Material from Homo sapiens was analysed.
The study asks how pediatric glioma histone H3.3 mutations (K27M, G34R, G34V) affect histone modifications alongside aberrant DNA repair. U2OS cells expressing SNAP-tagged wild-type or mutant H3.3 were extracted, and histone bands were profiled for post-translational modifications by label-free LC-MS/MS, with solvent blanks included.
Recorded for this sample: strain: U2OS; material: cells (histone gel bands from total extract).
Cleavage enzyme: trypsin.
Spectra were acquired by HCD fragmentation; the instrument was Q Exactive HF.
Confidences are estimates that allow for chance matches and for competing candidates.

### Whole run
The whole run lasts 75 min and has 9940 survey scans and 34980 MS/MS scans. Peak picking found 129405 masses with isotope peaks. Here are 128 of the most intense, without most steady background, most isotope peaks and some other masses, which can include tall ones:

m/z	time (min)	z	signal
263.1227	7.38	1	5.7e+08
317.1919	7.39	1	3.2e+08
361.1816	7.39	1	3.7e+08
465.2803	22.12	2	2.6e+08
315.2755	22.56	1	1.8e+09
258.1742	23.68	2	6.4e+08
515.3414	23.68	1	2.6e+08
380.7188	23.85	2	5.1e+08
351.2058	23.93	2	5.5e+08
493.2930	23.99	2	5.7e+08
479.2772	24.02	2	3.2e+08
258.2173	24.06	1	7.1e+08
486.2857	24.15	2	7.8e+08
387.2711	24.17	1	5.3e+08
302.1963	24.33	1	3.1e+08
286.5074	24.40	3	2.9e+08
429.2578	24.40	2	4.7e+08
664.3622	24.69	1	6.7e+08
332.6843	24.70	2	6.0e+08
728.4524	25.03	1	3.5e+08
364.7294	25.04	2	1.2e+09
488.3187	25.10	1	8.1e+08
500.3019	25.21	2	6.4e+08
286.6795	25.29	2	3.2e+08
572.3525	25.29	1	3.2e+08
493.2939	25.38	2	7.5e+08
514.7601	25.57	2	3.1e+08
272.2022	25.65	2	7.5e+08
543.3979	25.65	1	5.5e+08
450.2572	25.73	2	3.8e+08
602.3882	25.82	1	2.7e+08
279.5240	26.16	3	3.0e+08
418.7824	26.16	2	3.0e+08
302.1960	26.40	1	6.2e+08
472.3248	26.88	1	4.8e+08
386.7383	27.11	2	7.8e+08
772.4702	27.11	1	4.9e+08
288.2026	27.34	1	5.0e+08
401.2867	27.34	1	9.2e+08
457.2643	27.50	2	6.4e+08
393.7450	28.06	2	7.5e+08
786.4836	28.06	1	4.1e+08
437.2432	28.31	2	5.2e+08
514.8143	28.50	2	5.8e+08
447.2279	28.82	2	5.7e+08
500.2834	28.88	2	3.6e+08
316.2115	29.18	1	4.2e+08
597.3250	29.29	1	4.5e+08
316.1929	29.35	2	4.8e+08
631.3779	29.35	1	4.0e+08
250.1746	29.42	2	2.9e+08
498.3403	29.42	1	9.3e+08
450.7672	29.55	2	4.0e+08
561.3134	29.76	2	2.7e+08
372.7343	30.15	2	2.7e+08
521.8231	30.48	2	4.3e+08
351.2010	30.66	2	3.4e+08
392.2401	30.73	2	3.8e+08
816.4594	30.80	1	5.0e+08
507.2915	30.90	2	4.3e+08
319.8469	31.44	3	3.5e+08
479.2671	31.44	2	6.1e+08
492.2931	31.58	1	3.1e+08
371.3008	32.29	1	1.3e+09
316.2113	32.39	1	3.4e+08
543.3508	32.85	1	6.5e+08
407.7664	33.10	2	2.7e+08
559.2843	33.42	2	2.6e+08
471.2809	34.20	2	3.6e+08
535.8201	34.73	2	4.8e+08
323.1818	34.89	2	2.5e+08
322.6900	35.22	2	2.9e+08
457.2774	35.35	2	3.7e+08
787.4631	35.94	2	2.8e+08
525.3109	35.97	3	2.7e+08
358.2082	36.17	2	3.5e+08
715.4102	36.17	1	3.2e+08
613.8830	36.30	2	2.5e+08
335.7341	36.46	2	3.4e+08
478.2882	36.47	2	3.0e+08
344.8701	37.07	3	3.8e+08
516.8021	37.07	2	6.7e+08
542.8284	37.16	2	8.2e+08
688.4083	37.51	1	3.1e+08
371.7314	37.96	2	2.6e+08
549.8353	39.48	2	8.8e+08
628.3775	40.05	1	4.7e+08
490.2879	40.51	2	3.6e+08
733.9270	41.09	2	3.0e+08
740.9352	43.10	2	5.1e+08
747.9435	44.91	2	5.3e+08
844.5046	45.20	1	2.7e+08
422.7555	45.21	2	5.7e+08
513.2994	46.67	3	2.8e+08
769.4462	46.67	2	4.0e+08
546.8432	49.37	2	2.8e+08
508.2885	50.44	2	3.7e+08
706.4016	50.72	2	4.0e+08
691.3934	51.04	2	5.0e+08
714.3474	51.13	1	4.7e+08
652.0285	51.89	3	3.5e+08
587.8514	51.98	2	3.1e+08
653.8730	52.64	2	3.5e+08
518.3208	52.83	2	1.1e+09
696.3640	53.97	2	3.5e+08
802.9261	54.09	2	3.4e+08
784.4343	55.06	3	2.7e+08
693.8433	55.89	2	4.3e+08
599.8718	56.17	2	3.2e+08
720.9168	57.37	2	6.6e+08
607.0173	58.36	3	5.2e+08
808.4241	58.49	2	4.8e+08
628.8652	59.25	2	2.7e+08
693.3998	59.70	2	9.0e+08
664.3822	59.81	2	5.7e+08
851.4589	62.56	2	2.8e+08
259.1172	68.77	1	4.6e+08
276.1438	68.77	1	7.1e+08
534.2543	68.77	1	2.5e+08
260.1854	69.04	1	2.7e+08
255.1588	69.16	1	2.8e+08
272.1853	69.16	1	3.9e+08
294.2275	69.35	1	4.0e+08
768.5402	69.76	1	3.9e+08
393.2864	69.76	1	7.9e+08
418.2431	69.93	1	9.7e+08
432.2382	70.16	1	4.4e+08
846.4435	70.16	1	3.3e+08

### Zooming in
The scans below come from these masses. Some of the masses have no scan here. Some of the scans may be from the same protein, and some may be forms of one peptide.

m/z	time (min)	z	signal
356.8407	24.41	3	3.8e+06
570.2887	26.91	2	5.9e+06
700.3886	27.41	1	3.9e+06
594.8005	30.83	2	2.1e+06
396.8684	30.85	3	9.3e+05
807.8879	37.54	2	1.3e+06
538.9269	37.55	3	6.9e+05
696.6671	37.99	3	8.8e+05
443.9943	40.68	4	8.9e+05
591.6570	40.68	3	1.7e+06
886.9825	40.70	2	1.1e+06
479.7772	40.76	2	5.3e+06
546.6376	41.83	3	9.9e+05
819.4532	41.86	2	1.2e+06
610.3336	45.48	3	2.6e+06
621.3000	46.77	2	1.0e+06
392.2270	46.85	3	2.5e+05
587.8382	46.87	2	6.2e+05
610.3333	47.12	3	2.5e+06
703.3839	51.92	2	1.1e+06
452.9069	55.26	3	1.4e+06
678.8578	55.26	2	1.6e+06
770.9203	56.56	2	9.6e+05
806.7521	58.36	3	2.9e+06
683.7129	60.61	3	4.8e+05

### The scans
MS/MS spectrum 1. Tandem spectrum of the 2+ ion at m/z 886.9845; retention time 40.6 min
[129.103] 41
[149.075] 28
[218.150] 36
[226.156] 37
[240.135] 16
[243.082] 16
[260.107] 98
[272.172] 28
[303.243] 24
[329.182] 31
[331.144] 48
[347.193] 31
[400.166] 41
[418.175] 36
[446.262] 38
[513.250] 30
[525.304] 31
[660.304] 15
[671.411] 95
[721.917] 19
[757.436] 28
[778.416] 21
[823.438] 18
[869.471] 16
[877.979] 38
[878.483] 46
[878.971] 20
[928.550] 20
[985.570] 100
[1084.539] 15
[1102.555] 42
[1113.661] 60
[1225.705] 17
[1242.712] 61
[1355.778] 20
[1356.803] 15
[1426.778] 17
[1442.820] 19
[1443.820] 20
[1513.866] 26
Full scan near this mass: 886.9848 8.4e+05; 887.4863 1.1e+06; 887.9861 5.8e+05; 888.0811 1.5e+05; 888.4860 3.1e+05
Call: MQASIEKGGSLPKVEAK
Certainty: 99%
Fragment matches:
ion	m/z
y2+ +AK	218.150
y3+ +E	347.193
y4+ +V	446.262
y6+ +PK	671.411
y9+ +GSL	928.550
y10+ +G	985.570
y11+ +K	1113.661
y12+ +E	1242.712
y13+ +I	1355.778
y14+ +S	1442.820
y14++	721.917
y15+ +A	1513.866
y15++	757.436
b2+ +MQ	260.107
b3+ +A	331.144
b4+ +S	418.175
b6+ +IE	660.304
b11+	1102.555
b14+ +PKV	1426.778
b15++ +E	778.416
y1-H2O+	129.103
y3-H2O+	329.182
b2-NH3+	243.082
b4-H2O+	400.166
b5-H2O+	513.250
b11-H2O+	1084.539
precursor-H2O++	877.979
int. PK	226.156
int. PKVEA	525.304
precursor-H2O++ iso1	878.483
y14+ iso1	1443.820

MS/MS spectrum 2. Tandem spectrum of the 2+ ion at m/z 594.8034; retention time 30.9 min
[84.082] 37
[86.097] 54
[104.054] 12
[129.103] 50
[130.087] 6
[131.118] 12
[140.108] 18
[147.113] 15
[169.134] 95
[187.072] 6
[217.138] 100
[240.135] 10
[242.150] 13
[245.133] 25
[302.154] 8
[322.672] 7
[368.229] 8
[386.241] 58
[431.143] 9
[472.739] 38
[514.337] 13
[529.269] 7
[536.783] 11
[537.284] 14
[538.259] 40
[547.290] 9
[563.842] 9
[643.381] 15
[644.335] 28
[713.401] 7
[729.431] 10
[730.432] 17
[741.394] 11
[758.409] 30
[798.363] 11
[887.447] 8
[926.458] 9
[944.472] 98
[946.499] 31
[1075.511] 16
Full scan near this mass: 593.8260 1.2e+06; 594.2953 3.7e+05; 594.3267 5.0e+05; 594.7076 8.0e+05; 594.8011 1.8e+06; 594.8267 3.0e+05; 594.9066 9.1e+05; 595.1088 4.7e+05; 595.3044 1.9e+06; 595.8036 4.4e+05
Call: LMGEDEKPAAK
Certainty: 99%
Fragment matches:
ion	m/z
y1+ +K	147.113
y4+ +PAA	386.241
y5+ +K	514.337
y6+ +E	643.381
y7+ +D	758.409
y8+ +E	887.447
y9+ +G	944.472
y9++	472.739
y10+ +M	1075.511
y10++	538.259
b2+ +LM	245.133
b3+ +G	302.154
y1-H2O+	129.103
y1-NH3+	130.087
y4-H2O+	368.229
y9-H2O+	926.458
a2+	217.138
int. GE	187.072
int. PAA	240.135
int. GEDE	431.143
imm. K-NH3	84.082
imm. L/I	86.097
imm. M	104.054

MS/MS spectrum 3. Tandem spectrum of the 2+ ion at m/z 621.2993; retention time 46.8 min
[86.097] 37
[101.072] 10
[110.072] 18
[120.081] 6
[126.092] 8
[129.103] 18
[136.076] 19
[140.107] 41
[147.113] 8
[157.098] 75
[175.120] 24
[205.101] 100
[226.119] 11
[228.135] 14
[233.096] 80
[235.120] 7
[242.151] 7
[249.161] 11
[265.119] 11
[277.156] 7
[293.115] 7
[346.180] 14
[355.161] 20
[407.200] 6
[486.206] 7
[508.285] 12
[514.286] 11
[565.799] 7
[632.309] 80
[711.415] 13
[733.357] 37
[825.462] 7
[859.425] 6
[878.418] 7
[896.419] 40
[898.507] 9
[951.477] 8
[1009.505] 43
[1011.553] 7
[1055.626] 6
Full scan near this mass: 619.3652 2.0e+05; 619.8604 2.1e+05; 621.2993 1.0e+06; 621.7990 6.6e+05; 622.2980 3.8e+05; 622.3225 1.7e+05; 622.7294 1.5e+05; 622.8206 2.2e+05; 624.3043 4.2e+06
Call: TMLYTPQEMK
Certainty: 99%
Fragment matches:
ion	m/z
y1+ +K	147.113
y3+ +EM	407.200
y5+ +PQ	632.309
y6+ +T	733.357
y7+ +Y	896.419
y8+ +L	1009.505
b2+ +TM	233.096
b3+ +L	346.180
y1-H2O+	129.103
y7-H2O+	878.418
a2+	205.101
int. PQ	226.119
int. LY-CO	249.161
int. YT	265.119
int. LY	277.156
int. PQE	355.161
int. PQEM	486.206
imm. L/I	86.097
imm. Q	101.072
imm. Y	136.076

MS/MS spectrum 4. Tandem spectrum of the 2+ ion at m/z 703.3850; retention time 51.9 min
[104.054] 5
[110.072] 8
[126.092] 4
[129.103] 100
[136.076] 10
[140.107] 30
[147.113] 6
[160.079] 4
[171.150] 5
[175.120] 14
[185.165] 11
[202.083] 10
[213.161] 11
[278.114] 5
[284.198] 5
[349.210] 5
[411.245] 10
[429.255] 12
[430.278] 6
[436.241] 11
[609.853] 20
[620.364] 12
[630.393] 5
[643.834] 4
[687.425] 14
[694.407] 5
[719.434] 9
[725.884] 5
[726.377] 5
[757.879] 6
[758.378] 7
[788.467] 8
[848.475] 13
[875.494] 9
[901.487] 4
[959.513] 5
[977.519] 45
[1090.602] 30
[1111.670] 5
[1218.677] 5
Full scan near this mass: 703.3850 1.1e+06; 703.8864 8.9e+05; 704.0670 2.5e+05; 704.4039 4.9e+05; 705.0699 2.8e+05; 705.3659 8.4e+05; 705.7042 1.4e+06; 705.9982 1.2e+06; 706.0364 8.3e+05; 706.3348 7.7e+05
Call: MK(prop)IEEVK(prop)STTK
Certainty: 75%
Close rivals: anything else, 25%
Fragment matches:
ion	m/z
y1+ +K	147.113
y3+ +TT	349.210
y4+ +S	436.241
y5+ +K(prop)	620.364
y6+ +V	719.434
y7+ +E	848.475
y8+ +E	977.519
y9+ +I	1090.602
b3+ +MK(prop)I	429.255
y1-H2O+	129.103
y8-H2O+	959.513
b3-H2O+	411.245
imm. M	104.054

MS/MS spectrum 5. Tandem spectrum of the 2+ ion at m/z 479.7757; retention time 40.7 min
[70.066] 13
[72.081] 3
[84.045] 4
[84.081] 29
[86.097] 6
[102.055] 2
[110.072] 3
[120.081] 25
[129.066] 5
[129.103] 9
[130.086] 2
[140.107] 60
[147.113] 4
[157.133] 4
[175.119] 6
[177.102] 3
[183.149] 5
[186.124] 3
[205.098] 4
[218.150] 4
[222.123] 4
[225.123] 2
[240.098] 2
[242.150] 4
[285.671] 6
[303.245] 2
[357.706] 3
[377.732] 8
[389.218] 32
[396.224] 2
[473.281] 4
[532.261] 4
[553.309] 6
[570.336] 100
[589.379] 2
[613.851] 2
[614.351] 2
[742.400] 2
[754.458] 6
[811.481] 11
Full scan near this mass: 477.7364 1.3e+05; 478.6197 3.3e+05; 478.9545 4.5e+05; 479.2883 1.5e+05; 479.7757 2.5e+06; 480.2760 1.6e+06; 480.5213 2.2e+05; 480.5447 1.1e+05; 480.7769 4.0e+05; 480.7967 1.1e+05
Call: FGK(prop)PNK(prop)R
Certainty: 90%
Fragment matches:
ion	m/z
y1+ +R	175.119
y3+ +NK(prop)	473.281
y4+ +P	570.336
y4++	285.671
y5+ +K(prop)	754.458
y5++	377.732
y6+ +G	811.481
b2+ +FG	205.098
b3+ +K(prop)	389.218
y4-NH3+	553.309
a2+	177.102
int. GK(prop)	242.150
int. K(prop)PN	396.224
imm. P	70.066
imm. F	120.081

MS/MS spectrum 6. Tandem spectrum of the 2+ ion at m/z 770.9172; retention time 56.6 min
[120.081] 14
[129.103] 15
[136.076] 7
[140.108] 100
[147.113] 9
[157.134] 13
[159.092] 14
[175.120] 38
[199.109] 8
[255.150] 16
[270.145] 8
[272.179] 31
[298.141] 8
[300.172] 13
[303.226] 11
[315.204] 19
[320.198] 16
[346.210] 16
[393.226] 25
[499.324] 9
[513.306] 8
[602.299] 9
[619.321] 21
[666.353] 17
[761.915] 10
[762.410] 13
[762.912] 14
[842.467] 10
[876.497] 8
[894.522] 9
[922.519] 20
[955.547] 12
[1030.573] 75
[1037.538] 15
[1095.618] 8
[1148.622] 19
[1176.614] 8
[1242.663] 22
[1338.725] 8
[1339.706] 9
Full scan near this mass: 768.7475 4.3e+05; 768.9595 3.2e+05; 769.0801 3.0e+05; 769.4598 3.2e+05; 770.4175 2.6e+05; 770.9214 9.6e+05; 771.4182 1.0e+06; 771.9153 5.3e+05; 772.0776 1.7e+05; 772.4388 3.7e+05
Call: K(prop)YRGFTIPEAFR
Certainty: 30%
Close rivals: anything else, 70%
Fragment matches:
ion	m/z
y1+ +R	175.120
y3+ +AF	393.226
y5+ +PE	619.321
y9+	1037.538
b7+	922.519
b9+ +PE	1148.622
y5-NH3+	602.299
y10-NH3+	1176.614
a1+	157.134
a2+	320.198
a7+	894.522
precursor-H2O++	761.915
precursor-NH3++	762.410
int. PEA	298.141
imm. F	120.081
imm. Y	136.076
precursor-NH3++ iso1	762.912

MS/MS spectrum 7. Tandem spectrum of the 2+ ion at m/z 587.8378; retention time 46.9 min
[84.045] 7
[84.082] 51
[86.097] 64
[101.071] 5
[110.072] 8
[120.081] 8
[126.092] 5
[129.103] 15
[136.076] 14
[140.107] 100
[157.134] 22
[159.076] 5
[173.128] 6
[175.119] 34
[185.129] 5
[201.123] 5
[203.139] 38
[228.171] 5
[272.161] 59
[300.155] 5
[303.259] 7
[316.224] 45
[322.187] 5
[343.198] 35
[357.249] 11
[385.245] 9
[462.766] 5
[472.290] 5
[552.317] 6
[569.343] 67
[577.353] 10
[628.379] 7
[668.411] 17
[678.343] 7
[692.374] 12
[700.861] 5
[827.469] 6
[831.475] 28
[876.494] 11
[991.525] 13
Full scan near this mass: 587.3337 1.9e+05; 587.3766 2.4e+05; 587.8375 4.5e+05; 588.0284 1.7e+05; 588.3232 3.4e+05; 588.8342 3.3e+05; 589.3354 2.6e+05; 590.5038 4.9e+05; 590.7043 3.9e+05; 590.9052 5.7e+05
Call: TGK(prop)YVPPSLR as its M+1 isotope
Certainty: 90%
Fragment matches:
ion	m/z
y1+ +R	175.119
y4+ +PSL	472.290
y5+ +P	569.343
y6+ +V	668.411
y7+ +Y	831.475
b2+ +TG	159.076
b3+ +K(prop)	343.198
y5-NH3+	552.317
imm. L/I	86.097
imm. Y	136.076

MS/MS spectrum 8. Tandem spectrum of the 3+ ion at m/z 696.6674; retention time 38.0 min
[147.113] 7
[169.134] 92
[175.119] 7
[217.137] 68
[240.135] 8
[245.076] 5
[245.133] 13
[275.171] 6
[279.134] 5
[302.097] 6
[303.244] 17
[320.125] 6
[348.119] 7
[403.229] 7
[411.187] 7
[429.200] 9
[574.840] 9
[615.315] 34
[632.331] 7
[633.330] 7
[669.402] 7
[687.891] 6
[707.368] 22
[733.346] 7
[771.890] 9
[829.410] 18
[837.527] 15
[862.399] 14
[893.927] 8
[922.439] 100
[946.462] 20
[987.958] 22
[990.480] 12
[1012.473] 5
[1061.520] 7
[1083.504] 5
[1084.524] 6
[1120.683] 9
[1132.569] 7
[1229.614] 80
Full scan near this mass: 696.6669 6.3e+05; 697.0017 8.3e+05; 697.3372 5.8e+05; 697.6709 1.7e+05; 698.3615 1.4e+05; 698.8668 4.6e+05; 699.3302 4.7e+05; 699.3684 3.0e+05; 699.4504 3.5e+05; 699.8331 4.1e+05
Relative to scan 2, the neutral mass is about 899.39 Da heavier. The peaks in common include scan 2's b2+ and y1+. Shifted by that mass, divided by the ion's charge: that scan's y9++ to 922.439 (y18++ here), y10++ to 987.958 (y19++ here).
Call: LMGEDEK(prop)PAAKENSEGAGAK
Certainty: 90%
Fragment matches:
ion	m/z
y1+ +K	147.113
y3+ +GA	275.171
y5+ +GA	403.229
y8+ +NSE	733.346
y9+ +E	862.399
y10+ +K	990.480
y11+ +A	1061.520
y12+ +A	1132.569
y13+ +P	1229.614
y13++	615.315
y14++ +K(prop)	707.368
y15++ +E	771.890
y16++ +D	829.410
y17++ +E	893.927
y18++ +G	922.439
y19++ +M	987.958
b2+ +LM	245.133
a2+	217.137
int. PAA	240.135
int. ED	245.076
int. GED	302.097
int. DEK(prop)-H2O	411.187
int. DEK(prop)	429.200

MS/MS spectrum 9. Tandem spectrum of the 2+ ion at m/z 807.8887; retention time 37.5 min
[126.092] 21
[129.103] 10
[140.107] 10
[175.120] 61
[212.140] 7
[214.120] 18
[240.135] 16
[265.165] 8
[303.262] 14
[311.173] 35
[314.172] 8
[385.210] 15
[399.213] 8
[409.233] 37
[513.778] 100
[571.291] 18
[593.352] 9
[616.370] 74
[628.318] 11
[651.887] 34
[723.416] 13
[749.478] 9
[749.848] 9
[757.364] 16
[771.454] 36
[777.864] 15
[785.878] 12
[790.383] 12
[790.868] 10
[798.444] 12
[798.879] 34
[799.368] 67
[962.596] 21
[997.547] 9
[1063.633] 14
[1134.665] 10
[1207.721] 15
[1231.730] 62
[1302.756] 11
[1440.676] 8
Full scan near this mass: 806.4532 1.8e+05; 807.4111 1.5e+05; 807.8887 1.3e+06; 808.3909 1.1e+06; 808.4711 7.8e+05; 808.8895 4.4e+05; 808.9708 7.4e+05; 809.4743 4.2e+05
Call: VNMEDLREQTHSR
Certainty: 99%
Fragment matches:
ion	m/z
y1+ +R	175.120
y3+ +HS	399.213
y5+ +QT	628.318
y6+ +E	757.364
y8++ +LR	513.778
y9++ +D	571.291
b2+ +VN	214.120
y12-NH3++	749.848
precursor-H2O++	798.879

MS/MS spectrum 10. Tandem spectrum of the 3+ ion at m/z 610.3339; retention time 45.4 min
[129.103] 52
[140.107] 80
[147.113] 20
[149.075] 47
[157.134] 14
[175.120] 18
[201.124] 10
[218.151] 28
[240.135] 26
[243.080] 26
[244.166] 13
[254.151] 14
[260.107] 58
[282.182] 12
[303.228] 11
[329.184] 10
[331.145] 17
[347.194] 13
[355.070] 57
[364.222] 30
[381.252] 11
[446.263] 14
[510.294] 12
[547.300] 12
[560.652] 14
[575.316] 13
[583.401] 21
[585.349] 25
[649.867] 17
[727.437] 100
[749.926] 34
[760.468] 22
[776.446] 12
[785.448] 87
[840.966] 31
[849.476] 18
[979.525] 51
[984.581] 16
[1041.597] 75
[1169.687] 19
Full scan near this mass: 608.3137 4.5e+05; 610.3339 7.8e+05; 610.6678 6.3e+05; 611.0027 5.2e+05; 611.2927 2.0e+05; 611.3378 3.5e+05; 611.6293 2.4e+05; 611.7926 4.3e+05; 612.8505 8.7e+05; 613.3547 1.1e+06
Relative to scan 1, the neutral mass is about 56.03 Da heavier. The peaks in common include that scan's b2+, b3+, y2+, y3+ and y4+. Moved by the same mass, divided by the ion's charge: that scan's y6+ to 727.437, y9+ to 984.581, y10+ to 1041.597, y11+ to 1169.687, y14++ to 749.926.
Call: MQASIEKGGSLPK(prop)VEAK
Certainty: 85%
Close rivals: anything else, 15%
Fragment matches:
ion	m/z
y1+ +K	147.113
y2+ +A	218.151
y3+ +E	347.194
y4+ +V	446.263
y6+ +PK(prop)	727.437
y6++	364.222
y9+ +GSL	984.581
y10+ +G	1041.597
y11+ +K	1169.687
y11++	585.349
y12++ +E	649.867
y14++ +SI	749.926
y15++ +A	785.448
y16++ +Q	849.476
b2+ +MQ	260.107
b3+ +A	331.145
y1-H2O+	129.103
y2-NH3+	201.124
y3-H2O+	329.184
y15-H2O++	776.446
y16-NH3++	840.966
b2-NH3+	243.080
int. PK(prop)	282.182
int. PK(prop)V	381.252
int. PK(prop)VE	510.294

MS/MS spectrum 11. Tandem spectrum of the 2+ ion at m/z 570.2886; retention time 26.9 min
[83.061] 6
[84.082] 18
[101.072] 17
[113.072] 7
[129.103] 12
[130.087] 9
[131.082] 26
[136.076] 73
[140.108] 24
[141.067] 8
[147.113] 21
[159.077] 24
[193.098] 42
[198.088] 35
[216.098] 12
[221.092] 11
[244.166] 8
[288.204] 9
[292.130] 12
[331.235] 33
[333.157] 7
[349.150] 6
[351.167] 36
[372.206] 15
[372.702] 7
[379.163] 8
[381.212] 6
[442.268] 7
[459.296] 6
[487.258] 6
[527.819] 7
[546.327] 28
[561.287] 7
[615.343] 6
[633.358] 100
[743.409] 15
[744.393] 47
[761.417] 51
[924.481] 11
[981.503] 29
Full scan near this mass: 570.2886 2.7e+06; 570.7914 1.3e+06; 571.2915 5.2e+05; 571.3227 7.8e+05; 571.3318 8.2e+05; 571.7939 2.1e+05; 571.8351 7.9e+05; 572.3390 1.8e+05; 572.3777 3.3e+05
Call: ASGYQSSQK(prop)K
Certainty: 90%
Fragment matches:
ion	m/z
y1+ +K	147.113
y2+ +K(prop)	331.235
y3+ +Q	459.296
y4+ +S	546.327
y5+ +S	633.358
y6+ +Q	761.417
y6++	381.212
y7+ +Y	924.481
y8+ +G	981.503
b2+ +AS	159.077
b3+ +G	216.098
b4+ +Y	379.163
y1-H2O+	129.103
y1-NH3+	130.087
y3-NH3+	442.268
y5-H2O+	615.343
y6-H2O+	743.409
y6-NH3+	744.393
y6-H2O++	372.206
y6-NH3++	372.702
b2-H2O+	141.067
b3-H2O+	198.088
a2+	131.082
a4+	351.167
precursor-H2O++	561.287
int. GY-CO	193.098
int. GY	221.092
int. YQ	292.130
int. GYQ	349.150
imm. K-NH3	84.082
imm. Q	101.072
imm. Y	136.076

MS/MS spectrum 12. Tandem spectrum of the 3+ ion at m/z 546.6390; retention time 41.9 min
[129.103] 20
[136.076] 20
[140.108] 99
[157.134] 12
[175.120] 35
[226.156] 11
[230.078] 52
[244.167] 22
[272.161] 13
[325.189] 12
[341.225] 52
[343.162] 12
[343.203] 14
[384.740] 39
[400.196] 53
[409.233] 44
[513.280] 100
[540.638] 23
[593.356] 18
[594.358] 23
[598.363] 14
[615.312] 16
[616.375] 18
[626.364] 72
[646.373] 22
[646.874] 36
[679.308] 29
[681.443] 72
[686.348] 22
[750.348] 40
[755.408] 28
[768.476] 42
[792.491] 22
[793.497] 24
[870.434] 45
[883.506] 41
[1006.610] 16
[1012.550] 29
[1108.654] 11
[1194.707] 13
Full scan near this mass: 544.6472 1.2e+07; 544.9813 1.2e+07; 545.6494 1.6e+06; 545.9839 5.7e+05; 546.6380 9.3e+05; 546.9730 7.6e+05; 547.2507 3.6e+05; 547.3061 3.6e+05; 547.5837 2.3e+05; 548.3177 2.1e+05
Call: RAGDLLEDSPK(prop)RPK
Certainty: 90%
Fragment matches:
ion	m/z
y2+ +PK	244.167
y5+ +PK(prop)R	681.443
y5++	341.225
y6+ +S	768.476
y6++	384.740
y7+ +D	883.506
y8+ +E	1012.550
b4+	400.196
b5+ +L	513.280
b6+ +L	626.364
b7+ +E	755.408
b8+ +D	870.434
y1-H2O+	129.103
y2-H2O+	226.156
precursor-H2O+++	540.638

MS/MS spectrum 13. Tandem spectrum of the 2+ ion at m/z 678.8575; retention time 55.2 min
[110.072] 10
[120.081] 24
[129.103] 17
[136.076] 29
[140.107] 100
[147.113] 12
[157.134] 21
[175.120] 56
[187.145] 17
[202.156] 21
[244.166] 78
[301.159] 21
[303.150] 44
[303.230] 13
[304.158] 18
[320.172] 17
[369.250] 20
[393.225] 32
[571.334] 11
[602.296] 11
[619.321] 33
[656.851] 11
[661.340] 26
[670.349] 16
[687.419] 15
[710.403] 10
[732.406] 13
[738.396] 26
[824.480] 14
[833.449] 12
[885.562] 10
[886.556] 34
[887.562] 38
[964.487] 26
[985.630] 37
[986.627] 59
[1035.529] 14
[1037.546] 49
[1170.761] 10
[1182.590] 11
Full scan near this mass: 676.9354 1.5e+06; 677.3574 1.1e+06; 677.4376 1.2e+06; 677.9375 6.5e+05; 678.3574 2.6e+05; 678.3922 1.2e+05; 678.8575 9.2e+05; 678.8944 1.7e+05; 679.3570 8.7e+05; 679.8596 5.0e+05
Call: YRGFTIPEAFR
Certainty: 99%
Fragment matches:
ion	m/z
y1+ +R	175.120
y3+ +AF	393.225
y5+ +PE	619.321
y6+ +I	732.406
y7+ +T	833.449
y9+ +GF	1037.546
b2+ +YR	320.172
b6+	738.396
b8+ +PE	964.487
b9+ +A	1035.529
b10+ +F	1182.590
y5-NH3+	602.296
y5-H2O++	301.159
b2-NH3+	303.150
b5-H2O++	304.158
a6+	710.403
precursor-NH3++	670.349
imm. F	120.081
imm. Y	136.076

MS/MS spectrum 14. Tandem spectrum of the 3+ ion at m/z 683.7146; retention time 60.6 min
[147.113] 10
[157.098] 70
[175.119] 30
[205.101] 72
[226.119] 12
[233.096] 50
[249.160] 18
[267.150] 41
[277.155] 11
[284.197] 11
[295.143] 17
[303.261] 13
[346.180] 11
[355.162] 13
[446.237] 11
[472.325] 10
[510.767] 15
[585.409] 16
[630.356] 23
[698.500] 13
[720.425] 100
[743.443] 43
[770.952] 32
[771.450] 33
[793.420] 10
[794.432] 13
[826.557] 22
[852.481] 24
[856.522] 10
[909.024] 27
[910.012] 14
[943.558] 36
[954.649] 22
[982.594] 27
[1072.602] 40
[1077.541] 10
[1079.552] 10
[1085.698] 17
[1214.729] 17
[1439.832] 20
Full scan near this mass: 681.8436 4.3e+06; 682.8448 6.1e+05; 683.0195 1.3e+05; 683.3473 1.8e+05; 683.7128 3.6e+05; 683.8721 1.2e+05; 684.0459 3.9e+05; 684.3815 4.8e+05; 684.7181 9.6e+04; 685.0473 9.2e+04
Compared with scan 3, this peptide measures about 807.54 Da heavier. The peaks in common include that scan's b2+ and b3+. Moved by the same mass: that scan's y1+ to 954.649 (y7+ here), y3+ to 1214.729 (y9+ here), y5+ to 1439.832 (y11+ here).
Call: TMLYTPQEMKQIIK(prop)IR
Certainty: 85%
Close rivals: anything else, 15%
Fragment matches:
ion	m/z
y1+ +R	175.119
y3+ +K(prop)I	472.325
y4+ +I	585.409
y5+ +I	698.500
y6+ +Q	826.557
y7+ +K	954.649
y8+ +M	1085.698
y9+ +E	1214.729
y11+ +PQ	1439.832
y11++	720.425
y12++ +T	770.952
y13++ +Y	852.481
y14++ +L	909.024
b2+ +TM	233.096
b3+ +L	346.180
a2+	205.101
int. PQ	226.119
int. LY-CO	249.160
int. LY	277.155
int. PQE	355.162
y12++ iso1	771.450

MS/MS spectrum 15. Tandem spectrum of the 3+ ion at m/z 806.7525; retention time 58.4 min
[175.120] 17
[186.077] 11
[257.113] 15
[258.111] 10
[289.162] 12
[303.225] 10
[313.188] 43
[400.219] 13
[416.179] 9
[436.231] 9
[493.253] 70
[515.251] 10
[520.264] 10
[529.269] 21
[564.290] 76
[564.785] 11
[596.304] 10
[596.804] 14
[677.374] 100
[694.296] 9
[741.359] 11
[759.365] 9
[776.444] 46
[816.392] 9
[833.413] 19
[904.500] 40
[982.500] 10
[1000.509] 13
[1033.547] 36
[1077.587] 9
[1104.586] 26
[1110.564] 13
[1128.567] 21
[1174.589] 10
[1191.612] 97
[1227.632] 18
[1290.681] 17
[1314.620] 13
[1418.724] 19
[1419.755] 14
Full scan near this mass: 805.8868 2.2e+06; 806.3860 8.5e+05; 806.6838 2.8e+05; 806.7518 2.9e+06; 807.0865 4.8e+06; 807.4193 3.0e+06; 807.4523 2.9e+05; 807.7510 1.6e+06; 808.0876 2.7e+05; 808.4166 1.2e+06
Call: AGK(prop)SSGSGAGK(prop)GAVSAEQVIAGFNR
Certainty: 85%
Close rivals: anything else, 15%
Fragment matches:
ion	m/z
y1+ +R	175.120
y2+ +N	289.162
y3+ +F	436.231
y4+ +G	493.253
y5+ +A	564.290
y6+ +I	677.374
y7+ +V	776.444
y8+ +Q	904.500
y9+ +E	1033.547
y10+ +A	1104.586
y11+ +S	1191.612
y11++	596.304
y12+ +V	1290.681
b3+ +AGK(prop)	313.188
b4+ +S	400.219
b9+	759.365
b10+ +G	816.392
b11+ +K(prop)	1000.509
b12++ +G	529.269
b13+ +A	1128.567
b13++	564.785
b14+ +V	1227.632
y11-NH3+	1174.589
b9-H2O+	741.359
b11-H2O+	982.500
b12-H2O++	520.264
b13-H2O+	1110.564
int. EQ	258.111
int. SAEQ	416.179
y11++ iso1	596.804

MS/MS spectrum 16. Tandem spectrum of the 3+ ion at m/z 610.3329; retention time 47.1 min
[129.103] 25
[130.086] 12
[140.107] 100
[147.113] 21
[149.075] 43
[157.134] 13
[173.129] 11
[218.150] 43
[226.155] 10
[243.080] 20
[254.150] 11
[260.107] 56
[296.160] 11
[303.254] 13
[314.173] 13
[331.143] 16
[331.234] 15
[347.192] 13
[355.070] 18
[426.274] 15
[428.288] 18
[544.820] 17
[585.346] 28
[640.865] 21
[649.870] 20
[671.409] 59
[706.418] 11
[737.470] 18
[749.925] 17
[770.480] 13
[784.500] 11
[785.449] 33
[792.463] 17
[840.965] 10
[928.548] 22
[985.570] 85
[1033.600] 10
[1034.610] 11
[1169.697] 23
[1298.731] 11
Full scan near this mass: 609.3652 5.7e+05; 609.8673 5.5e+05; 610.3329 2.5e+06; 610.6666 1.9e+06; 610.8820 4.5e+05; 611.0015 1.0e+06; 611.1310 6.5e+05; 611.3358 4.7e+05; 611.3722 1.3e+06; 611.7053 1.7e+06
The same precursor as scan 10, but 2 min later. A modification may sit on another residue here, which would move the fragments between the two sites. The peaks in common include that scan's y1+, y2+, y3+, y11+, y11++, y12++, y14++ and y15++.
Call: MQASIEK(prop)GGSLPKVEAK
Certainty: 90%
Fragment matches:
ion	m/z
y1+ +K	147.113
y2+ +A	218.150
y3+ +E	347.192
y6+ +PKV	671.409
y7+ +L	784.500
y9+ +GS	928.548
y10+ +G	985.570
y11+ +K(prop)	1169.697
y11++	585.346
y12+ +E	1298.731
y12++	649.870
y13++ +I	706.418
y14++ +S	749.925
y15++ +A	785.449
b2+ +MQ	260.107
b3+ +A	331.143
y1-H2O+	129.103
y1-NH3+	130.086
y12-H2O++	640.865
y16-NH3++	840.965
b2-NH3+	243.080
int. PK	226.155
int. EK(prop)-H2O	296.160
int. EK(prop)	314.173
int. SLPK	426.274

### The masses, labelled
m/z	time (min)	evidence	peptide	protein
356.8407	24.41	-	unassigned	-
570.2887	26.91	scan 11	ASGYQSSQK(prop)K	HDGF
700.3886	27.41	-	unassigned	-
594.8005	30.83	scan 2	LMGEDEKPAAK	PFDN2
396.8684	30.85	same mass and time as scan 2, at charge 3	LMGEDEKPAAK	PFDN2
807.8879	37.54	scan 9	VNMEDLREQTHSR	SEPTIN8
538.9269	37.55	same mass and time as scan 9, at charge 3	VNMEDLREQTHSR	SEPTIN8
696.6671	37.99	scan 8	LMGEDEK(prop)PAAKENSEGAGAK	PFDN2
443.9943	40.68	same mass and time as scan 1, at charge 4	MQASIEKGGSLPKVEAK	NPM1
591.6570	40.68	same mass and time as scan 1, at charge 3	MQASIEKGGSLPKVEAK	NPM1
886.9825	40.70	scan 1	MQASIEKGGSLPKVEAK	NPM1
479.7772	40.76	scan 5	FGK(prop)PNK(prop)R	HDGF (or a close relative)
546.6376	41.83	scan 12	RAGDLLEDSPK(prop)RPK	HDGF
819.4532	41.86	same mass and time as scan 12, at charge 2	RAGDLLEDSPK(prop)RPK	HDGF
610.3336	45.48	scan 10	MQASIEKGGSLPK(prop)VEAK	NPM1
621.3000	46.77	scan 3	TMLYTPQEMK	RUVBL1
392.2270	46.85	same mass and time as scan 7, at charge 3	TGK(prop)YVPPSLR as its M+1 isotope	EIF3G
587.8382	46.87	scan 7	TGK(prop)YVPPSLR as its M+1 isotope	EIF3G
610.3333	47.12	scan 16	MQASIEK(prop)GGSLPKVEAK	NPM1
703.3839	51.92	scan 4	MK(prop)IEEVK(prop)STTK (uncertain)	RUVBL1, if the peptide is right
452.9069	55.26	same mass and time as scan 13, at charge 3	YRGFTIPEAFR	CLIC1
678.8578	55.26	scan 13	YRGFTIPEAFR	CLIC1
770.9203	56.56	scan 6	K(prop)YRGFTIPEAFR (only a guess)	CLIC1, if the peptide is right
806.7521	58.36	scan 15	AGK(prop)SSGSGAGK(prop)GAVSAEQVIAGFNR	PFDN2
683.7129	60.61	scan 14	TMLYTPQEMKQIIK(prop)IR	RUVBL1

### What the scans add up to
- Scans 2, 8 and 15: 3 peptides of Prefoldin subunit 2 (PFDN2, Q9UHV9). These scans cover residues 8-32 and 126-145 of its 154 residues.
- Scans 3 and 14: 2 peptides of RuvB-like 1 (RUVBL1, Q9Y265). These scans cover residues 363-378 of its 456 residues. Scan 4 may belong here too.
- Scans 5, 11 and 12: 3 peptides of Hepatoma-derived growth factor (HDGF, P51858). These scans cover residues 73-79, 97-106 and 157-170 of its 240 residues. 1 of the peptides could also come from a close relative.